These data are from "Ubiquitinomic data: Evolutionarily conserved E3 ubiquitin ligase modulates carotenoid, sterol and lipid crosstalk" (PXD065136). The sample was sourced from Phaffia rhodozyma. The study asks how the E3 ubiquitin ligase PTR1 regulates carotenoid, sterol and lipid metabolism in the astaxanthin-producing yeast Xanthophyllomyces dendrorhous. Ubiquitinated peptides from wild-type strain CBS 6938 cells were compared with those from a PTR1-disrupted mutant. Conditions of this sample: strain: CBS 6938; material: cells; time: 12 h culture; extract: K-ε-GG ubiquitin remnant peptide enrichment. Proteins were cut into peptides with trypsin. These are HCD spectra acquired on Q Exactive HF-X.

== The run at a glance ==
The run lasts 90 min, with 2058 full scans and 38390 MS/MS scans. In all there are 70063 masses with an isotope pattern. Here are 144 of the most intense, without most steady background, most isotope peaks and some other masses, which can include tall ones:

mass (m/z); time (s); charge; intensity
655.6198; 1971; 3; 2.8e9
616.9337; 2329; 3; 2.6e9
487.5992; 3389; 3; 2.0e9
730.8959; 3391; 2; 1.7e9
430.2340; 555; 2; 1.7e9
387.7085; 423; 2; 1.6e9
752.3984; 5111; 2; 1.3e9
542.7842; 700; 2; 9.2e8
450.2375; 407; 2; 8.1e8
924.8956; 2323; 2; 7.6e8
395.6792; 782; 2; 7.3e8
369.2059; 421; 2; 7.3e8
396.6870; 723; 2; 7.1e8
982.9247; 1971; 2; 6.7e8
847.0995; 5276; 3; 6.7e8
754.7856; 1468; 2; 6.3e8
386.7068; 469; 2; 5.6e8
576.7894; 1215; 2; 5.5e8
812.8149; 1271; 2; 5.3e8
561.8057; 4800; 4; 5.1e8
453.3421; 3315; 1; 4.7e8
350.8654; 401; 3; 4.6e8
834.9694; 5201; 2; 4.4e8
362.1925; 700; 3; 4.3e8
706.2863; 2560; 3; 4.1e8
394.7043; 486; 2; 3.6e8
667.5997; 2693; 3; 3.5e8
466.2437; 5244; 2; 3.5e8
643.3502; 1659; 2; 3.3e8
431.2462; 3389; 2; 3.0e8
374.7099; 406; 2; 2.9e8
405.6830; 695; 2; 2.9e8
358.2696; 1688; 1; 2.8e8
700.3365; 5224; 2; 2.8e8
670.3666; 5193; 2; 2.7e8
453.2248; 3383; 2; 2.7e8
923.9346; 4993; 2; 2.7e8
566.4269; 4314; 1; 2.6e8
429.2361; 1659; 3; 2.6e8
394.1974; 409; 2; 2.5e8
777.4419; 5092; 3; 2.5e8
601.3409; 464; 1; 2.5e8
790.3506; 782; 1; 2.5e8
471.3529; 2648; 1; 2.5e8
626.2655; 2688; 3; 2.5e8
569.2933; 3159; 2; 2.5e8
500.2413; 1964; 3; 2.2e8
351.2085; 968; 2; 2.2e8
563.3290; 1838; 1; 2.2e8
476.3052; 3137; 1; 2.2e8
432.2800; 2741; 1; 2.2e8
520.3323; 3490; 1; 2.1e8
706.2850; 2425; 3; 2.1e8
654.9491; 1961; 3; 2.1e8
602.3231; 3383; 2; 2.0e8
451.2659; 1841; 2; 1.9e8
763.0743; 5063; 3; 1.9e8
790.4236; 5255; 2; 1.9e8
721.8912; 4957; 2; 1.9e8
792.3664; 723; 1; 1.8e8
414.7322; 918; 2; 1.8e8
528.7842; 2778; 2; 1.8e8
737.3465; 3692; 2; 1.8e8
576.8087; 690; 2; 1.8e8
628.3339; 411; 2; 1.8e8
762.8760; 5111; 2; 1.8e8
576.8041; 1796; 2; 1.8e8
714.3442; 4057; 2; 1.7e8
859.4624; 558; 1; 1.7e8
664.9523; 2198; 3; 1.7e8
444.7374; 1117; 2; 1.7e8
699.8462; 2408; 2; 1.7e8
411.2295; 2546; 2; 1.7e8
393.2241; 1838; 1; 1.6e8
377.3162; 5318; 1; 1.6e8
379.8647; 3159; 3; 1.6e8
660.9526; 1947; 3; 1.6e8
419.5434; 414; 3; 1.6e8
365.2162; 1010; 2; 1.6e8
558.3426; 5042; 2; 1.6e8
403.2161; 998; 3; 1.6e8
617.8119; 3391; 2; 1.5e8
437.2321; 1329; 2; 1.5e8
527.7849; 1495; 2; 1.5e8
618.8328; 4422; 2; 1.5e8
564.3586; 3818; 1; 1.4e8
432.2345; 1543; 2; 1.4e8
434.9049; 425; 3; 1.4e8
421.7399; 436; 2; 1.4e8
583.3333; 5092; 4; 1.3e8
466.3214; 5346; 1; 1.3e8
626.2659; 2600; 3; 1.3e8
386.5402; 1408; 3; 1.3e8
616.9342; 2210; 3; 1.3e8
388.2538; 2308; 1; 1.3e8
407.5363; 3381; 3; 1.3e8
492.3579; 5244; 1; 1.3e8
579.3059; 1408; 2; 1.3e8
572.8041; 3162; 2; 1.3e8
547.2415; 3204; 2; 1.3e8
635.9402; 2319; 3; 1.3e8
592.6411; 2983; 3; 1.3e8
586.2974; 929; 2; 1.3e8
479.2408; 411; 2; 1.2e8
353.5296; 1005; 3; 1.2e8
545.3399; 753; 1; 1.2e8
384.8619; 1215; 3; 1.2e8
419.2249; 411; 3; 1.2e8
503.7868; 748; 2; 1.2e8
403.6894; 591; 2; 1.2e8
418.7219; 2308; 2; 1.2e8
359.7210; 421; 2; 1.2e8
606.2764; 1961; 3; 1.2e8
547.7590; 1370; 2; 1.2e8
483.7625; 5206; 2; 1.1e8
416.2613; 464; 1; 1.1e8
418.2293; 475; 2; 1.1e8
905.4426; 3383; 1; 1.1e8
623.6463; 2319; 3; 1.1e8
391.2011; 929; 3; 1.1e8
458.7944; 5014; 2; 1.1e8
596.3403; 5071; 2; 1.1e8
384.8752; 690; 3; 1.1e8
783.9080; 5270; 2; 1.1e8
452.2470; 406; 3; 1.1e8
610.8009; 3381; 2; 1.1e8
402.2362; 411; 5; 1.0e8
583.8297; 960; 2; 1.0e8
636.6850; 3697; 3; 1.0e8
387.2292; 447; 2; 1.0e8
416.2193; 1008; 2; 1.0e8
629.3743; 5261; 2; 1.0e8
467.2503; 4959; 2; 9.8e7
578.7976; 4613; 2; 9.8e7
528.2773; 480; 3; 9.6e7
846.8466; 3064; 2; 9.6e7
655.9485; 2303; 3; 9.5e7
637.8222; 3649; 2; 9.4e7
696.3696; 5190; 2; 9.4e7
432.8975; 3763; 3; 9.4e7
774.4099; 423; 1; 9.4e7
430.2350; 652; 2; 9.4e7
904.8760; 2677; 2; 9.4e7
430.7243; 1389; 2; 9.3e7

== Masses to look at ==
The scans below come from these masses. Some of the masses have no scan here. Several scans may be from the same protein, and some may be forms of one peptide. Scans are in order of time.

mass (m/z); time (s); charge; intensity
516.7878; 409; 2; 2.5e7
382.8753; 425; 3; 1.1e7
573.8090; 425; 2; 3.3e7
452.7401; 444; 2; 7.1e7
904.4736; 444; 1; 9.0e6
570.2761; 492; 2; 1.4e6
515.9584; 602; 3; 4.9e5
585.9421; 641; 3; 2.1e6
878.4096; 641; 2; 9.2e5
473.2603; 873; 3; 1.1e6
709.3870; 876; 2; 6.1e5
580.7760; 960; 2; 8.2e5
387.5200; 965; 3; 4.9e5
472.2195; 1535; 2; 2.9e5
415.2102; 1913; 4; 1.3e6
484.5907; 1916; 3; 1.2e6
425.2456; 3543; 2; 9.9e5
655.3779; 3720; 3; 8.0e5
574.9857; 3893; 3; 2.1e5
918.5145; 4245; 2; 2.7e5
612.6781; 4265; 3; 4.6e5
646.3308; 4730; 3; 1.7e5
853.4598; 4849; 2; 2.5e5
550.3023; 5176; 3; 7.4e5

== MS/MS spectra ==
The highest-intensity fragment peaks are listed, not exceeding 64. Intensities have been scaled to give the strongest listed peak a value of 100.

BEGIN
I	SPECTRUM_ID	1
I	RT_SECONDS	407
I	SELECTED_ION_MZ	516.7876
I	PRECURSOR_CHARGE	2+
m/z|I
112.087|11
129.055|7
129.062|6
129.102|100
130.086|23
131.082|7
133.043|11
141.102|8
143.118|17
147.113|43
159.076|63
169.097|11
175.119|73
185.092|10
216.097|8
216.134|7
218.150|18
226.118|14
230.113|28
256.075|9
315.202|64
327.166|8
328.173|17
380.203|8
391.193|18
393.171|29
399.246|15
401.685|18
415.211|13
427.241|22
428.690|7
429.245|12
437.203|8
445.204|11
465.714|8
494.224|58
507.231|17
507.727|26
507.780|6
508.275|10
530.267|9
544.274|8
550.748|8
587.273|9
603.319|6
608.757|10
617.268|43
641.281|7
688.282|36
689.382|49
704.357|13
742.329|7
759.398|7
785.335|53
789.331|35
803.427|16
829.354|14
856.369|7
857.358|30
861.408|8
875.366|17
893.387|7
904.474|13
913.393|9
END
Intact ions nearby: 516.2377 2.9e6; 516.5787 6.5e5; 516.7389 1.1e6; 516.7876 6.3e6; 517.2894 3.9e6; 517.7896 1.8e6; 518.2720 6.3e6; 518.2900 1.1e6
Candidates, best first:
1. KTVSTSPNAK (90%)
Labelled peaks: 129.102 -> y1-H2O, 130.086 -> y1-NH3, 147.113 -> y1, 218.150 -> y2, 429.245 -> y4, 507.780 -> precursor-H2O 2+, 508.275 -> precursor-NH3 2+, 704.357 -> y7, 803.427 -> y8, 904.474 -> y9

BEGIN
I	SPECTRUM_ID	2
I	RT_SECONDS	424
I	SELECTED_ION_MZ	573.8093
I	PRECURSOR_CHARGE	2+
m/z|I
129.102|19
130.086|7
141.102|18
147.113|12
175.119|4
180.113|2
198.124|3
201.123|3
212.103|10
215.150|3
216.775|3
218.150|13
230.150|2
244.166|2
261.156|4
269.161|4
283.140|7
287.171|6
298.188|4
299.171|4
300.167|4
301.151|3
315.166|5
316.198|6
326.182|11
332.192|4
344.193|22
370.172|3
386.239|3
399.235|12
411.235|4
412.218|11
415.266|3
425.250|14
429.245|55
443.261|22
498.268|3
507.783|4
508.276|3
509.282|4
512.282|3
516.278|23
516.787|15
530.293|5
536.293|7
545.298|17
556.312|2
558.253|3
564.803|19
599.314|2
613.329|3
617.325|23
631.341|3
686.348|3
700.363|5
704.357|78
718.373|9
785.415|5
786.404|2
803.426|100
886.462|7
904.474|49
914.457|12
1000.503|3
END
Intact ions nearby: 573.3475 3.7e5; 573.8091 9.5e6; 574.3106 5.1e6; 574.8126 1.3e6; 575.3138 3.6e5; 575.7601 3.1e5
Relative to scan 1, this peptide measures about 114.04 Da heavier. Shared peaks include that scan's y1, y2, y4, y7, y8 and y9.
Candidates, best first:
1. K[+114.0429]TVSTSPNAK (99%)
Labelled peaks: 129.102 -> y1-H2O, 130.086 -> y1-NH3, 147.113 -> y1, 201.123 -> y2-NH3, 212.103 -> internal-PN, 215.150 -> a1, 218.150 -> y2, 283.140 -> internal-PNA, 315.166 -> y3-NH3, 316.198 -> a2, 326.182 -> b2-H2O, 332.192 -> y3, 344.193 -> b2, 370.172 -> internal-SPNA, 411.235 -> y4-H2O, 412.218 -> y4-NH3, 415.266 -> a3, 425.250 -> b3-H2O, 429.245 -> y4, 443.261 -> b3, 498.268 -> y5-H2O, 512.282 -> b4-H2O, 516.278 -> y5, 530.293 -> b4, 564.803 -> precursor-H2O 2+, 599.314 -> y6-H2O, 613.329 -> b5-H2O, 617.325 -> y6, 631.341 -> b5, 686.348 -> y7-H2O, 700.363 -> b6-H2O, 704.357 -> y7, 718.373 -> b6, 785.415 -> y8-H2O, 786.404 -> y8-NH3, 803.426 -> y8, 886.462 -> y9-H2O, 904.474 -> y9, 1000.503 -> b9

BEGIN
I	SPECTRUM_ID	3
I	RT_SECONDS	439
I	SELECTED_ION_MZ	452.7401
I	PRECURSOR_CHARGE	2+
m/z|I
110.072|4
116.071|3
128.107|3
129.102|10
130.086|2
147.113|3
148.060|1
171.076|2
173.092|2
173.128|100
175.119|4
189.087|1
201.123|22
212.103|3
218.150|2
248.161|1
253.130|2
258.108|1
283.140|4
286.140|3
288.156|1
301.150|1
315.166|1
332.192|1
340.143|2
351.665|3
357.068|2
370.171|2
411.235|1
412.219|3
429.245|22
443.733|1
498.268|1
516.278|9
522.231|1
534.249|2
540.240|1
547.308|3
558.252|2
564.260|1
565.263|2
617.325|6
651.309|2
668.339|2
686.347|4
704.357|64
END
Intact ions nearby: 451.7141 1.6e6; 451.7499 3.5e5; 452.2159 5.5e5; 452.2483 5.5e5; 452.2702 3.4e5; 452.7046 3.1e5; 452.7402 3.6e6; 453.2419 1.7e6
Relative to scan 1, this peptide measures about 128.10 Da lighter. The peaks in common include scan 1's y1, y2, y4 and y7.
Candidates, best first:
1. TVSTSPNAK (99%)
Labelled peaks: 129.102 -> y1-H2O, 130.086 -> y1-NH3, 147.113 -> y1, 171.076 -> internal-ST-H2O, 173.128 -> a2, 189.087 -> internal-ST, 201.123 -> b2, 212.103 -> internal-PN, 218.150 -> y2, 283.140 -> internal-PNA, 286.140 -> internal-TSP, 288.156 -> b3, 315.166 -> y3-NH3, 332.192 -> y3, 370.171 -> internal-SPNA, 411.235 -> y4-H2O, 412.219 -> y4-NH3, 429.245 -> y4, 443.733 -> precursor-H2O 2+, 498.268 -> y5-H2O, 516.278 -> y5, 617.325 -> y6, 686.347 -> y7-H2O, 704.357 -> y7

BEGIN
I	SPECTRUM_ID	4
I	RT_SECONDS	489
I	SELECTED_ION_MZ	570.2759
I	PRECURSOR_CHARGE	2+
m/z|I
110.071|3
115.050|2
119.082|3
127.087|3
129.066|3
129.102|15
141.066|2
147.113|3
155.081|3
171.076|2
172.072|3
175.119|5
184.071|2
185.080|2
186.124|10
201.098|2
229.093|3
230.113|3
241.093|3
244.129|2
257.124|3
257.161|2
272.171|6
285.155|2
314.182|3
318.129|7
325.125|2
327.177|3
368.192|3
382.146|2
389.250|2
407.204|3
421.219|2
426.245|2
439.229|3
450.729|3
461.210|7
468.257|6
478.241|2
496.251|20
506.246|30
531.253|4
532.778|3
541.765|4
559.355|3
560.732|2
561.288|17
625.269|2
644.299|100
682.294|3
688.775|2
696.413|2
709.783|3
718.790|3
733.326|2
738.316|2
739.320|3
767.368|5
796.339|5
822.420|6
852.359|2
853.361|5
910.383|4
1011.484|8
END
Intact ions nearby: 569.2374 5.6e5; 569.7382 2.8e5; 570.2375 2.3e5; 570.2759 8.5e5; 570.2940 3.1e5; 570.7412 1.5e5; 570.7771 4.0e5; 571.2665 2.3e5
Candidates, best first: no confident match

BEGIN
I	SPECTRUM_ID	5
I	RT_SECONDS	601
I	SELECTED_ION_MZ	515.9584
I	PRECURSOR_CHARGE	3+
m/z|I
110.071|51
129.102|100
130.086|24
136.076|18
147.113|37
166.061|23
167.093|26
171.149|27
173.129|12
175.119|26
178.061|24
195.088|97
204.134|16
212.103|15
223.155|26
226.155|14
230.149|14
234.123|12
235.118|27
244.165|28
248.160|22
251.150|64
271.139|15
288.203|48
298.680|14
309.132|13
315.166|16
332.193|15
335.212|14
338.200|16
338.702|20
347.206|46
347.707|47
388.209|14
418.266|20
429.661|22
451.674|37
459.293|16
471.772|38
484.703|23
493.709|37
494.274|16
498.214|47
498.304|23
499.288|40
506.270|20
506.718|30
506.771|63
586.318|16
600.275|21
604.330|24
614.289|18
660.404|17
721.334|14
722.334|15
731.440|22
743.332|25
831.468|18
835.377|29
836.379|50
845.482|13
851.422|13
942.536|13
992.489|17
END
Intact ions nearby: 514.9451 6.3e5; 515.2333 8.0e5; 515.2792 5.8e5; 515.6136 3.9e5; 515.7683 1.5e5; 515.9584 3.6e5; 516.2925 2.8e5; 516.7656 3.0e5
Relative to scan 1, this peptide measures about 513.29 Da heavier. Recurring here: scan 1's y1. Moved by the same mass: scan 1's y2 to 731.440 (y6 here), y4 to 942.536 (y8 here).
Candidates, best first:
1. KTVSTSPNAK[+114.0429]AVTK (99%)
Labelled peaks: 129.102 -> y1-H2O, 130.086 -> y1-NH3, 147.113 -> y1, 230.149 -> b2, 248.160 -> y2, 418.266 -> y4, 471.772 -> y8 2+, 499.288 -> b5-H2O, 506.771 -> y9-NH3 2+, 586.318 -> b6-H2O, 604.330 -> b6, 660.404 -> y5, 731.440 -> y6, 845.482 -> y7, 942.536 -> y8

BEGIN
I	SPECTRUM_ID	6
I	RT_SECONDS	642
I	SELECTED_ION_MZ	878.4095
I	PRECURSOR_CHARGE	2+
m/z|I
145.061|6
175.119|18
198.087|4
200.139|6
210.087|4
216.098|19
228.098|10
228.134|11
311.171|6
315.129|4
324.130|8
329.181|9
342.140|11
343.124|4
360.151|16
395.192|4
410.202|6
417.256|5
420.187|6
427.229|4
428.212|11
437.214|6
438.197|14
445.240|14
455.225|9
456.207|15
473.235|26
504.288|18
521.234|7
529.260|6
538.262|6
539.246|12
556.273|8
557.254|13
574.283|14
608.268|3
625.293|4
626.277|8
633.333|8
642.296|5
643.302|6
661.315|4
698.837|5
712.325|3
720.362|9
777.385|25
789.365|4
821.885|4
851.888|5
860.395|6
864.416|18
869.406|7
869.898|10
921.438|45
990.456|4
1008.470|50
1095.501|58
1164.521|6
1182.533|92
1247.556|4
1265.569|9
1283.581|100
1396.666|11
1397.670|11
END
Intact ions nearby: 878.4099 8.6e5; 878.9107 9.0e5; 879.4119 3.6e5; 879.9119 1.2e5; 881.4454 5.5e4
Candidates, best first:
1. GSTNLTSSSGSGSESK[+114.0429]R (99%)
Labelled peaks: 145.061 -> b2, 175.119 -> y1, 198.087 -> internal-TN-H2O, 200.139 -> internal-NL-CO, 216.098 -> internal-TN, 228.098 -> b3-H2O, 228.134 -> internal-NL, 311.171 -> internal-TNL-H2O, 329.181 -> internal-TNL, 342.140 -> b4-H2O, 343.124 -> b4-NH3, 360.151 -> b4, 417.256 -> y2, 445.240 -> a5, 455.225 -> b5-H2O, 456.207 -> b5-NH3, 473.235 -> b5, 504.288 -> y3, 539.246 -> y10-H2O 2+, 556.273 -> b6-H2O, 557.254 -> b6-NH3, 574.283 -> b6, 633.333 -> y4, 642.296 -> y12 2+, 643.302 -> b7-H2O, 661.315 -> b7, 698.837 -> y13 2+, 720.362 -> y5, 777.385 -> y6, 864.416 -> y7, 869.406 -> precursor-H2O 2+, 869.898 -> precursor-NH3 2+, 921.438 -> y8, 990.456 -> y9-H2O, 1008.470 -> y9, 1095.501 -> y10, 1164.521 -> y11-H2O, 1182.533 -> y11, 1265.569 -> y12-H2O, 1283.581 -> y12, 1396.666 -> y13, 1397.670 -> y13 iso1

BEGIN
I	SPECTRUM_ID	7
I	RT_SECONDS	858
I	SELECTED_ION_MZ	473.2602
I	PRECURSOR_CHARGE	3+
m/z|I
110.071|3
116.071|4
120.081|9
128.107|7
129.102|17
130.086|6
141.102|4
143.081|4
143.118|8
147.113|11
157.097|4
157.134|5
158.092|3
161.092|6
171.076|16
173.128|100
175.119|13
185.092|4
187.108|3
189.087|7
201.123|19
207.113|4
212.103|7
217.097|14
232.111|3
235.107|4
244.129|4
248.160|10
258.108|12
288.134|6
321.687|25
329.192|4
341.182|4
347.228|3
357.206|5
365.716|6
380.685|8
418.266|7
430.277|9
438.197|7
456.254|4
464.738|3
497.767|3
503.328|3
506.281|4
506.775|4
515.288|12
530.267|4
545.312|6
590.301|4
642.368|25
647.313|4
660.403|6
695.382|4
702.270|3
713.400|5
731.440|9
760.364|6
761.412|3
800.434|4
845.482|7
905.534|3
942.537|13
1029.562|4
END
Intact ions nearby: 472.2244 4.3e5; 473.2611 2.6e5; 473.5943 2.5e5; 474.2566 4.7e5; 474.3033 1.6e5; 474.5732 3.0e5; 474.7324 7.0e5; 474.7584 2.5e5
Compared with scan 5, the neutral mass is about 128.09 Da lighter. Shared peaks include scan 5's y1, y2, y4, y5, y6, y7 and y8.
Candidates, best first:
1. TVSTSPNAK[+114.0429]AVTK (99%)
Labelled peaks: 116.071 -> y2-NH3 2+, 129.102 -> y1-H2O, 130.086 -> y1-NH3, 147.113 -> y1, 157.097 -> internal-SP-CO, 161.092 -> internal-ST-CO, 171.076 -> internal-ST-H2O, 173.128 -> a2, 185.092 -> internal-SP, 187.108 -> internal-VS, 189.087 -> internal-ST, 201.123 -> b2, 212.103 -> internal-PN, 248.160 -> y2, 347.228 -> y3, 418.266 -> y4, 506.281 -> y9-H2O 2+, 506.775 -> y9-NH3 2+, 515.288 -> y9 2+, 660.403 -> y5, 695.382 -> internal-PNAK[+114.0429]AV, 731.440 -> y6, 845.482 -> y7, 942.537 -> y8, 1029.562 -> y9

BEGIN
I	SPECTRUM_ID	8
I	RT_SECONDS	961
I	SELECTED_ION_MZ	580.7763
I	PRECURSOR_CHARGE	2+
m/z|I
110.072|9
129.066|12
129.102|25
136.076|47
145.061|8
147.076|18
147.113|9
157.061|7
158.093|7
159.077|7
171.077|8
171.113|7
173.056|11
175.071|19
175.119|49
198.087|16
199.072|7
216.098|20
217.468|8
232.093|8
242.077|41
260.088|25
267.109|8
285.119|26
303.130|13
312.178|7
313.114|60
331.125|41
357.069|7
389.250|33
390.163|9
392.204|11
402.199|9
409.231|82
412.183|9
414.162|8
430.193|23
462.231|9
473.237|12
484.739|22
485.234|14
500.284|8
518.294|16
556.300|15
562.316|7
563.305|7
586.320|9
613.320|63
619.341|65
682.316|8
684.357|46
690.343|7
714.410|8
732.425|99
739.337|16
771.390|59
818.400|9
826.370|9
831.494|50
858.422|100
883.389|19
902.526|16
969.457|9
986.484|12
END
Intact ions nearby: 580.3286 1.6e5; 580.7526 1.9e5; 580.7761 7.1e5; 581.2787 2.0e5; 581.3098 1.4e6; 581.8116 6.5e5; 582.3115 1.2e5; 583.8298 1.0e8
Candidates, best first:
1. SSQSSAGFPHR (99%)
Labelled peaks: 110.072 -> immonium H, 129.066 -> internal-AG, 147.076 -> a2, 157.061 -> b2-H2O, 158.093 -> y1-NH3, 159.077 -> internal-SA, 175.071 -> b2, 175.119 -> y1, 198.087 -> internal-SQ-H2O, 216.098 -> internal-SQ, 285.119 -> b3-H2O, 303.130 -> b3, 312.178 -> y2, 390.163 -> b4, 392.204 -> y3-NH3, 409.231 -> y3, 484.739 -> y9-H2O 2+, 485.234 -> y9-NH3 2+, 556.300 -> y4, 613.320 -> y5, 684.357 -> y6, 771.390 -> y7, 858.422 -> y8, 969.457 -> y9-NH3, 986.484 -> y9
Likely co-fragmented peptide: GGYGSGGYGGGGSK (2+), giving 147.113 -> y1, 462.231 -> y6, 682.316 -> y8, 739.337 -> y9, 826.370 -> y10, 883.389 -> y11

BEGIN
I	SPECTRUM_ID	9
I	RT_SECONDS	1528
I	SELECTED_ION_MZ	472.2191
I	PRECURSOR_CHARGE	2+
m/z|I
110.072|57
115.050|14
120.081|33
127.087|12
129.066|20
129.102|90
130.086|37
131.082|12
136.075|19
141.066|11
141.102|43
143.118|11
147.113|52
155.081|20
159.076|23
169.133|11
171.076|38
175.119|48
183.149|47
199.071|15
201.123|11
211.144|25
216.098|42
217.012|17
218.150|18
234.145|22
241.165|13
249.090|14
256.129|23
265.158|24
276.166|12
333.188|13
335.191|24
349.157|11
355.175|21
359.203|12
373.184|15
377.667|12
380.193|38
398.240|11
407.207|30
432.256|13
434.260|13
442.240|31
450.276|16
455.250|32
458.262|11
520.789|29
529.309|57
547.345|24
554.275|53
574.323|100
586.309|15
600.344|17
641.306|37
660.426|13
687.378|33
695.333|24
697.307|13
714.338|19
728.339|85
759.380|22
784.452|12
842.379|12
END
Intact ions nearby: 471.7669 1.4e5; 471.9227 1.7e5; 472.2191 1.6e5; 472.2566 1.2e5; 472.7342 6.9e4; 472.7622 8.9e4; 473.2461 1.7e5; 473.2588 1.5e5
Candidates, best first:
1. TNSSFMTR (99%)
Labelled peaks: 120.081 -> immonium F, 175.119 -> y1, 199.071 -> b2-NH3, 216.098 -> b2, 276.166 -> y2, 407.207 -> y3, 554.275 -> y4, 641.306 -> y5, 728.339 -> y6, 842.379 -> y7

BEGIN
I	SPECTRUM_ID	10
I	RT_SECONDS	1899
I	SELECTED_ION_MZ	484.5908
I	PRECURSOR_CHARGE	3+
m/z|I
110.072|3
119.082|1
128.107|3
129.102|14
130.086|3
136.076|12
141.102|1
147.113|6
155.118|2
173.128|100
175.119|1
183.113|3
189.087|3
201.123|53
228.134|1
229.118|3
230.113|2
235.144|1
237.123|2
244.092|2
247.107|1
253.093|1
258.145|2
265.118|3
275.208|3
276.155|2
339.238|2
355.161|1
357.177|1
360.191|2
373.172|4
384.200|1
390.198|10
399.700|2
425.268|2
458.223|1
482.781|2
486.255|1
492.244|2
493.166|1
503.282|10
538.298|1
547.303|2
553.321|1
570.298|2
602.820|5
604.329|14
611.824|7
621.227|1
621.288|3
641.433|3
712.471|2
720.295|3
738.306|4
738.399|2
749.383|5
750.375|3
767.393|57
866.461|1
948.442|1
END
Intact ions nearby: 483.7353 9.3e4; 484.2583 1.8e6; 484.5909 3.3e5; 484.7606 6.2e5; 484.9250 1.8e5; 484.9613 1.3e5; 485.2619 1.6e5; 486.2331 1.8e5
Candidates, best first: unidentified
Seems to contain ions of: TVYTLNEK (2+), giving 147.113 -> y1, 201.123 -> b2, 276.155 -> y2, 390.198 -> y3, 503.282 -> y4, 604.329 -> y5, 767.393 -> y6, 866.461 -> y7

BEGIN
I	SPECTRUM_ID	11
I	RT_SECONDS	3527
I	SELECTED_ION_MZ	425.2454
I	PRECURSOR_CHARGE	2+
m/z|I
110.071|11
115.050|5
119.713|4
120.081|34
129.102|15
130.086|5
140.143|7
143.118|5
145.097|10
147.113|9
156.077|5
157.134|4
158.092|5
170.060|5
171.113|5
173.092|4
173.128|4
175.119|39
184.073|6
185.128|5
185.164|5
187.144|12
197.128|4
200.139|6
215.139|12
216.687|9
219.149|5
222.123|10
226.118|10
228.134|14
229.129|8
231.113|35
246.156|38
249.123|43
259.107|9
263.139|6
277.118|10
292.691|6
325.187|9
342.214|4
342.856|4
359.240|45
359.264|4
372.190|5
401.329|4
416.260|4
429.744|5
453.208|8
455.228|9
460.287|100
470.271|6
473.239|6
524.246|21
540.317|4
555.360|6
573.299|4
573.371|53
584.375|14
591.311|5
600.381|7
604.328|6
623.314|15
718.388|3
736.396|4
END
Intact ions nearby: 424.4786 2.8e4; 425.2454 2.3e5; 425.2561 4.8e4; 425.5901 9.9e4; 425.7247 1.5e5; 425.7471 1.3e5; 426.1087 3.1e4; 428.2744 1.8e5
Candidates, best first:
1. EFLTIAR (99%)
Labelled peaks: 120.081 -> immonium F, 157.134 -> internal-IA-CO, 158.092 -> y1-NH3, 175.119 -> y1, 185.128 -> internal-IA, 187.144 -> internal-LT-CO, 197.128 -> internal-LT-H2O, 215.139 -> internal-LT, 229.129 -> y2-NH3, 246.156 -> y2, 249.123 -> a2, 259.107 -> b2-H2O, 277.118 -> b2, 342.214 -> y3-NH3, 359.240 -> y3, 372.190 -> b3-H2O, 460.287 -> y4, 473.239 -> b4-H2O, 555.360 -> y5-H2O, 573.371 -> y5, 604.328 -> b5

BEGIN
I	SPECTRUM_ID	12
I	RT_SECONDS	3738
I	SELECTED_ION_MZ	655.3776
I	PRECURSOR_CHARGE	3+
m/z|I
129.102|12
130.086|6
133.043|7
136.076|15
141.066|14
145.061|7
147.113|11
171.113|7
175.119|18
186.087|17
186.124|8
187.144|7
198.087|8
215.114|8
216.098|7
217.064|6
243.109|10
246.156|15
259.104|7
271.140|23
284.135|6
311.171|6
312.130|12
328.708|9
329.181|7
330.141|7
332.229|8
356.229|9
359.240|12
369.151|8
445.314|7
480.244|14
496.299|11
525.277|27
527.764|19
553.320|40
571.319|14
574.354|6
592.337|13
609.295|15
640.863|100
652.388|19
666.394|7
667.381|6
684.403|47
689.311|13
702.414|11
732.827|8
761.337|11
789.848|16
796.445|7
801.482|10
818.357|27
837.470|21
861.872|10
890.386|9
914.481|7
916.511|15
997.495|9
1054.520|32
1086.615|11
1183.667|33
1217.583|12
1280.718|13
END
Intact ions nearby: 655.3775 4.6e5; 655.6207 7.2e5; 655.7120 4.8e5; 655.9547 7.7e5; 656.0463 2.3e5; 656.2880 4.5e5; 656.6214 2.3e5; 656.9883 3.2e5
Candidates, best first:
1. LK[+114.0429]QSLPPGLDVQEIGKK (99%)
Labelled peaks: 129.102 -> y1-H2O, 130.086 -> y1-NH3, 147.113 -> y1, 171.113 -> internal-GL, 186.124 -> internal-GK, 198.087 -> internal-QS-H2O, 216.098 -> internal-QS, 311.171 -> internal-QSL-H2O, 329.181 -> internal-QSL, 332.229 -> y3, 356.229 -> b2, 445.314 -> y4, 480.244 -> internal-PPGLD, 571.319 -> b4, 574.354 -> y5, 592.337 -> y11 2+, 640.863 -> y12 2+, 666.394 -> b5-H2O, 667.381 -> b5-NH3, 684.403 -> b5, 702.414 -> y6, 801.482 -> y7, 916.511 -> y8, 1086.615 -> y10, 1183.667 -> y11, 1280.718 -> y12
Likely co-fragmented peptide: GGAGSGGGSC[+57.0215]YGC[+57.0215]GQVGHLAR (3+), giving 175.119 -> y1, 186.087 -> b3, 243.109 -> b4, 246.156 -> y2, 330.141 -> b5, 359.240 -> y3, 496.299 -> y4, 553.320 -> y5, 652.388 -> y6, 837.470 -> y8, 997.495 -> y9, 1054.520 -> y10, 1217.583 -> y11

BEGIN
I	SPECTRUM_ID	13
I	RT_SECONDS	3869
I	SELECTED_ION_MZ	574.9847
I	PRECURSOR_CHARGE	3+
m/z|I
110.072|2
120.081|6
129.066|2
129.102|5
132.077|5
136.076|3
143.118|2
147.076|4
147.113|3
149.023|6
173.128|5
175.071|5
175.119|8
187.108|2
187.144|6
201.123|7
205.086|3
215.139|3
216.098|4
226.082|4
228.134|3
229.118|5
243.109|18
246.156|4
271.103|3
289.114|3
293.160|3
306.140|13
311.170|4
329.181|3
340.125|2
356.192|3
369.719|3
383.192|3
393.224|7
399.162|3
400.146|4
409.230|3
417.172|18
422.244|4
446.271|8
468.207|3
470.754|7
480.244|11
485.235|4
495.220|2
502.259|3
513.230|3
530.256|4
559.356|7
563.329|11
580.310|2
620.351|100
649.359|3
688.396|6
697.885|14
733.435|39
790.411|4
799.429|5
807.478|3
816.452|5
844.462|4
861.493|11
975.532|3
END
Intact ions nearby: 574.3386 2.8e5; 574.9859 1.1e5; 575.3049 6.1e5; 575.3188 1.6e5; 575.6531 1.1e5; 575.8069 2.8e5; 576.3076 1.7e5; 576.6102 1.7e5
Candidates, best first:
1. QSLPPGLDVQEIGK[+114.0429]K (90%)
Labelled peaks: 129.102 -> y1-H2O, 147.113 -> y1, 216.098 -> b2, 311.170 -> b3-H2O, 329.181 -> b3, 446.271 -> y3, 559.356 -> y4, 580.310 -> b6, 649.359 -> y11 2+, 688.396 -> y5, 697.885 -> y12 2+, 790.411 -> b8-H2O, 799.429 -> y6-NH3, 816.452 -> y6

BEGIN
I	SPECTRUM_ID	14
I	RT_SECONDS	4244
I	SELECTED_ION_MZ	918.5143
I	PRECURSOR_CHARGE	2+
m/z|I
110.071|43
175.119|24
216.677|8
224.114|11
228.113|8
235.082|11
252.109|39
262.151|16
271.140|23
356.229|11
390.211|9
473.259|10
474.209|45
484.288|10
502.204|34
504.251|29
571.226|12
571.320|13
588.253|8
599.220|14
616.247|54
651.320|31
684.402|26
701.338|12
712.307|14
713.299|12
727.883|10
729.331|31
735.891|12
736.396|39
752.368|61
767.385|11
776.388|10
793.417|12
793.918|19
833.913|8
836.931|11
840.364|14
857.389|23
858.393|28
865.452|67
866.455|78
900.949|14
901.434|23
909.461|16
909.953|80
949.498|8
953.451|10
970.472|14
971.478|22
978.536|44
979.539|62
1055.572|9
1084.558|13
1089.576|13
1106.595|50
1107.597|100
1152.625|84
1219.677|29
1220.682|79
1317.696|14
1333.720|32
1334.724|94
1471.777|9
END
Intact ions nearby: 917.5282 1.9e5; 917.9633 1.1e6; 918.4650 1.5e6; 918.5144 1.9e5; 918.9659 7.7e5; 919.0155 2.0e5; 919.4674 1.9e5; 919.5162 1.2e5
Relative to scan 12, this peptide measures about 128.10 Da lighter. The peaks in common include that scan's b2, b4 and b5. Shifted by that mass: that scan's y11 to 1055.572 (y10 here), y12 to 1152.625 (y11 here).
Candidates, best first:
1. LK[+114.0429]QSLPPGLDVQEIGK (90%)
Labelled peaks: 356.229 -> b2, 484.288 -> b3, 571.320 -> b4, 684.402 -> b5, 1055.572 -> y10, 1152.625 -> y11, 1334.724 -> y13-H2O
Likely co-fragmented peptide: YSNHNLQILTFNQSR (2+), giving 175.119 -> y1, 262.151 -> y2, 390.211 -> y3, 502.204 -> b4, 504.251 -> y4, 616.247 -> b5, 651.320 -> y5, 729.331 -> b6, 752.368 -> y6, 857.389 -> b7, 865.452 -> y7, 970.472 -> b8, 978.536 -> y8, 1106.595 -> y9, 1219.677 -> y10, 1333.720 -> y11

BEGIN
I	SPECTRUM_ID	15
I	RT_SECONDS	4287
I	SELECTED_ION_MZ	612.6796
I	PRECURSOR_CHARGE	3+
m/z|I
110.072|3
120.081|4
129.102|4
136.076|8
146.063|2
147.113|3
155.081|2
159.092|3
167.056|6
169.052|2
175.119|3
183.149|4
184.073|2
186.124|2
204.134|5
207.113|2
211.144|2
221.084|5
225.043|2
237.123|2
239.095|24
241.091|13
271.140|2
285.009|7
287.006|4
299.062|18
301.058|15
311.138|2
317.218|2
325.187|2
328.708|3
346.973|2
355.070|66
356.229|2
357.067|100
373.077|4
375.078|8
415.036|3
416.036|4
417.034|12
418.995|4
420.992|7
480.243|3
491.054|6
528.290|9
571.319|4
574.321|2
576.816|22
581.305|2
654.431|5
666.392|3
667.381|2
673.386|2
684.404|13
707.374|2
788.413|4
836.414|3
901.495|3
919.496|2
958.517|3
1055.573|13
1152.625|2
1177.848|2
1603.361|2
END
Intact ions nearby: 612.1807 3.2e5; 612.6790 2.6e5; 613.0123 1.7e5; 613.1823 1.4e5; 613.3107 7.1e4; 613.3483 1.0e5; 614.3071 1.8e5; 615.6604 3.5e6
The same neutral mass as scan 14, at another charge. The peaks in common include scan 14's b2, b4, b5, y10 and y11.
Candidates, best first:
1. LK[+114.0429]QSLPPGLDVQEIGK (99%)
Labelled peaks: 129.102 -> y1-H2O, 147.113 -> y1, 186.124 -> y2-H2O, 204.134 -> y2, 317.218 -> y3, 356.229 -> b2, 528.290 -> y10 2+, 571.319 -> b4, 574.321 -> y5, 576.816 -> y11 2+, 666.392 -> b5-H2O, 667.381 -> b5-NH3, 673.386 -> y6, 684.404 -> b5, 788.413 -> y7, 901.495 -> y8, 958.517 -> y9, 1055.573 -> y10, 1152.625 -> y11

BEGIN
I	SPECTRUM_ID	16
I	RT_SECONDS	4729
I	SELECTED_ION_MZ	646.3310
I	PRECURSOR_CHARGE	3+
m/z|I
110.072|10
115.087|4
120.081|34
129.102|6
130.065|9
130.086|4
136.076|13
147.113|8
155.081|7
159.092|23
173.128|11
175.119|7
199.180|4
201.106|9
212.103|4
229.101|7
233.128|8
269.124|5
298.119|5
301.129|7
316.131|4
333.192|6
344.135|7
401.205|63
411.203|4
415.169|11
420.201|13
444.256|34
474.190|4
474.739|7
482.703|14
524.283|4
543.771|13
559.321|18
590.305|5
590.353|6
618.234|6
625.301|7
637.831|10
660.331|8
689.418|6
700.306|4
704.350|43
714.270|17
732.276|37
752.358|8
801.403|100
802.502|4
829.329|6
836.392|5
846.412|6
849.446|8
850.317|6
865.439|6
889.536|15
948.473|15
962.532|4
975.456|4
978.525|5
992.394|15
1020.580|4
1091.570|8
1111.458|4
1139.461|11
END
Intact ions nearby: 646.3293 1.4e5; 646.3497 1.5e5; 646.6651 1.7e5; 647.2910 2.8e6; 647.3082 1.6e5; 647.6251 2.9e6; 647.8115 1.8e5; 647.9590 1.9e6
Candidates, best first:
1. SLVSHPEVIEWTDPTAR (90%)
Labelled peaks: 110.072 -> immonium H, 159.092 -> immonium W, 173.128 -> a2, 175.119 -> y1, 444.256 -> y4, 524.283 -> b5, 660.331 -> y6, 846.412 -> y7, 849.446 -> b8, 962.532 -> b9, 975.456 -> y8, 1091.570 -> b10
Likely co-fragmented peptide: EGMHYNPYFPGGGIGMGR (3+), giving 420.201 -> y4, 590.305 -> y6, 618.234 -> b5, 704.350 -> y8, 732.276 -> b6, 801.403 -> y9, 829.329 -> b7, 948.473 -> y10, 992.394 -> b8, 1139.461 -> b9

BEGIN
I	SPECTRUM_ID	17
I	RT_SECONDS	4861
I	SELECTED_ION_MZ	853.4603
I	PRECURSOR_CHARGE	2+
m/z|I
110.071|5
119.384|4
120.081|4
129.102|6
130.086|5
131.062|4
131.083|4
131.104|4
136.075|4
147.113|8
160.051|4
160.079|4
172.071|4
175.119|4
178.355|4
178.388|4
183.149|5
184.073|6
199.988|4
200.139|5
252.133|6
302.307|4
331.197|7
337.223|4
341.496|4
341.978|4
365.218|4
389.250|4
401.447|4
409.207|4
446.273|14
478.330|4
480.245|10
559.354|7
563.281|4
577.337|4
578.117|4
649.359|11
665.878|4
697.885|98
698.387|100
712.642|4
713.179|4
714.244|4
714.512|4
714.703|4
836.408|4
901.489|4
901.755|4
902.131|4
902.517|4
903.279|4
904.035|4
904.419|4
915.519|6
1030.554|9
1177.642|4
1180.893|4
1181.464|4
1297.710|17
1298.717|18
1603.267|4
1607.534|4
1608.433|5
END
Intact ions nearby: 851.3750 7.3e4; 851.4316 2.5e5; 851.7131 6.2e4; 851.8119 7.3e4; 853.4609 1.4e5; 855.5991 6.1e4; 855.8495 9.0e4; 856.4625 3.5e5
Compared with scan 13, this peptide measures about 17.03 Da lighter. The peaks in common include that scan's y1, y3, y4, y11 2+ and y12 2+. Moved by the same mass: that scan's b6 to 563.281.
Candidates, best first:
1. [-17.0265]-QSLPPGLDVQEIGK[+114.0429]K (99%)
Labelled peaks: 129.102 -> y1-H2O, 130.086 -> y1-NH3, 147.113 -> y1, 252.133 -> internal-PPG, 365.218 -> internal-LPPG, 389.250 -> y2, 409.207 -> b4, 446.273 -> y3, 480.245 -> internal-PPGLD, 559.354 -> y4, 563.281 -> b6, 649.359 -> y11 2+, 697.885 -> y12 2+, 698.387 -> y12 2+ iso1, 915.519 -> y7, 1030.554 -> y8, 1297.710 -> y11, 1298.717 -> y11 iso1

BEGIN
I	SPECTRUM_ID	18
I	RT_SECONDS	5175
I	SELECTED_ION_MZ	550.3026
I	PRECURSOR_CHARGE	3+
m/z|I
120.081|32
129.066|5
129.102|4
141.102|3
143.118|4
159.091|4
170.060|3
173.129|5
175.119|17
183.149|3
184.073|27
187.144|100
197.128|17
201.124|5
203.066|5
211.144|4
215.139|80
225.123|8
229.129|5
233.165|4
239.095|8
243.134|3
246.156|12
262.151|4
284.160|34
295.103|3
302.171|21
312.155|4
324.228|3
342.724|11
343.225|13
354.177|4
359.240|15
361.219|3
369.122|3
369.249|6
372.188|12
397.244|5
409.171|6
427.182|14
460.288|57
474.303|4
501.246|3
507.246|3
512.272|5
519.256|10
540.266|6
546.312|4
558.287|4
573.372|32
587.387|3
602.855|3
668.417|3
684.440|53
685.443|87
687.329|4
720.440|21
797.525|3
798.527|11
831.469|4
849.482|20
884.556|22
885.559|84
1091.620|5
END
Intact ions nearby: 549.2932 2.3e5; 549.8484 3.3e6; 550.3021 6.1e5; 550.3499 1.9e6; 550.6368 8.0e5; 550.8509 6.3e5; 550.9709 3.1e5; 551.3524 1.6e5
Relative to scan 11, the neutral mass is about 799.41 Da heavier. Shared peaks include that scan's y1, y2, y3, y4 and y5.
Candidates, best first:
1. EISDIK[+114.0429]EFLTIAR (99%)
Labelled peaks: 120.081 -> immonium F, 175.119 -> y1, 215.139 -> a2, 225.123 -> b2-H2O, 229.129 -> y2-NH3, 243.134 -> b2, 246.156 -> y2, 302.171 -> a3, 312.155 -> b3-H2O, 359.240 -> y3, 427.182 -> b4-H2O, 460.288 -> y4, 501.246 -> internal-K[+114.0429]EF-H2O, 519.256 -> internal-K[+114.0429]EF, 540.266 -> b5-H2O, 546.312 -> y8 2+, 558.287 -> internal-SDIK[+114.0429], 573.372 -> y5, 602.855 -> y9 2+, 720.440 -> y6, 831.469 -> y7-H2O, 849.482 -> y7, 1091.620 -> y8

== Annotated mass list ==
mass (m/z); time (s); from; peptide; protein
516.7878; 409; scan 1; KTVSTSPNAK; Ribosomal protein l38e (A0A0F7SLQ9)
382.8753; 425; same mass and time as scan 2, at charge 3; K[+114.0429]TVSTSPNAK; Ribosomal protein l38e (A0A0F7SLQ9)
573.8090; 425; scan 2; K[+114.0429]TVSTSPNAK; Ribosomal protein l38e (A0A0F7SLQ9)
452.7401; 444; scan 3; TVSTSPNAK; Ribosomal protein l38e (A0A0F7SLQ9)
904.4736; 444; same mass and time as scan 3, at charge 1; TVSTSPNAK; Ribosomal protein l38e (A0A0F7SLQ9)
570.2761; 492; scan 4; no label; -
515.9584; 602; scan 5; KTVSTSPNAK[+114.0429]AVTK; Ribosomal protein l38e (A0A0F7SLQ9)
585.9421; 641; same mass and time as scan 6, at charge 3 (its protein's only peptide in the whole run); GSTNLTSSSGSGSESK[+114.0429]R; Uncharacterized conserved protein (A0A0F7SU49) (rests on one peptide)
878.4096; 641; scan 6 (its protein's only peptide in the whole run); GSTNLTSSSGSGSESK[+114.0429]R; Uncharacterized conserved protein (A0A0F7SU49) (rests on one peptide)
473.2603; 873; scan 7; TVSTSPNAK[+114.0429]AVTK; Ribosomal protein l38e (A0A0F7SLQ9)
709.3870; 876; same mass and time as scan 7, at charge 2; TVSTSPNAK[+114.0429]AVTK; Ribosomal protein l38e (A0A0F7SLQ9)
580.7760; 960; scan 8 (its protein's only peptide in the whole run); SSQSSAGFPHR; Folic acid synthesis protein FOL1 (A0A0F7SKC3) (rests on one peptide)
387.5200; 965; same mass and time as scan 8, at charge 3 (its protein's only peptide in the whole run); SSQSSAGFPHR; Folic acid synthesis protein FOL1 (A0A0F7SKC3) (rests on one peptide)
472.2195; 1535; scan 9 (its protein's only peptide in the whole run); TNSSFMTR; Ubiquitin-conjugating enzyme (A0A0F7SHL7) (rests on one peptide)
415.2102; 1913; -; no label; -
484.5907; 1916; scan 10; no label; -
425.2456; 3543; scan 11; EFLTIAR; Ribosomal protein l38e (A0A0F7SLQ9)
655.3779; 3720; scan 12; LK[+114.0429]QSLPPGLDVQEIGKK; Ribosomal protein l38e (A0A0F7SLQ9)
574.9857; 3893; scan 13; QSLPPGLDVQEIGK[+114.0429]K; Ribosomal protein l38e (A0A0F7SLQ9)
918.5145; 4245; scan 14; LK[+114.0429]QSLPPGLDVQEIGK; Ribosomal protein l38e (A0A0F7SLQ9)
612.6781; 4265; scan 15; LK[+114.0429]QSLPPGLDVQEIGK; Ribosomal protein l38e (A0A0F7SLQ9)
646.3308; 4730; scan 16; SLVSHPEVIEWTDPTAR; Splicing factor 3b, subunit 2 (A0A0F7SKF6)
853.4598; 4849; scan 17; [-17.0265]-QSLPPGLDVQEIGK[+114.0429]K; Ribosomal protein l38e (A0A0F7SLQ9)
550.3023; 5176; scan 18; EISDIK[+114.0429]EFLTIAR; Ribosomal protein l38e (A0A0F7SLQ9)

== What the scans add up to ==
- Scans 1, 2, 3, 5, 7, 11, 12, 13, 14, 15, 17 and 18: 9 peptides of Ribosomal protein l38e (A0A0F7SLQ9, Phaffia rhodozyma). These scans cover residues 4-16, 27-40 and 63-79 of its 85 residues.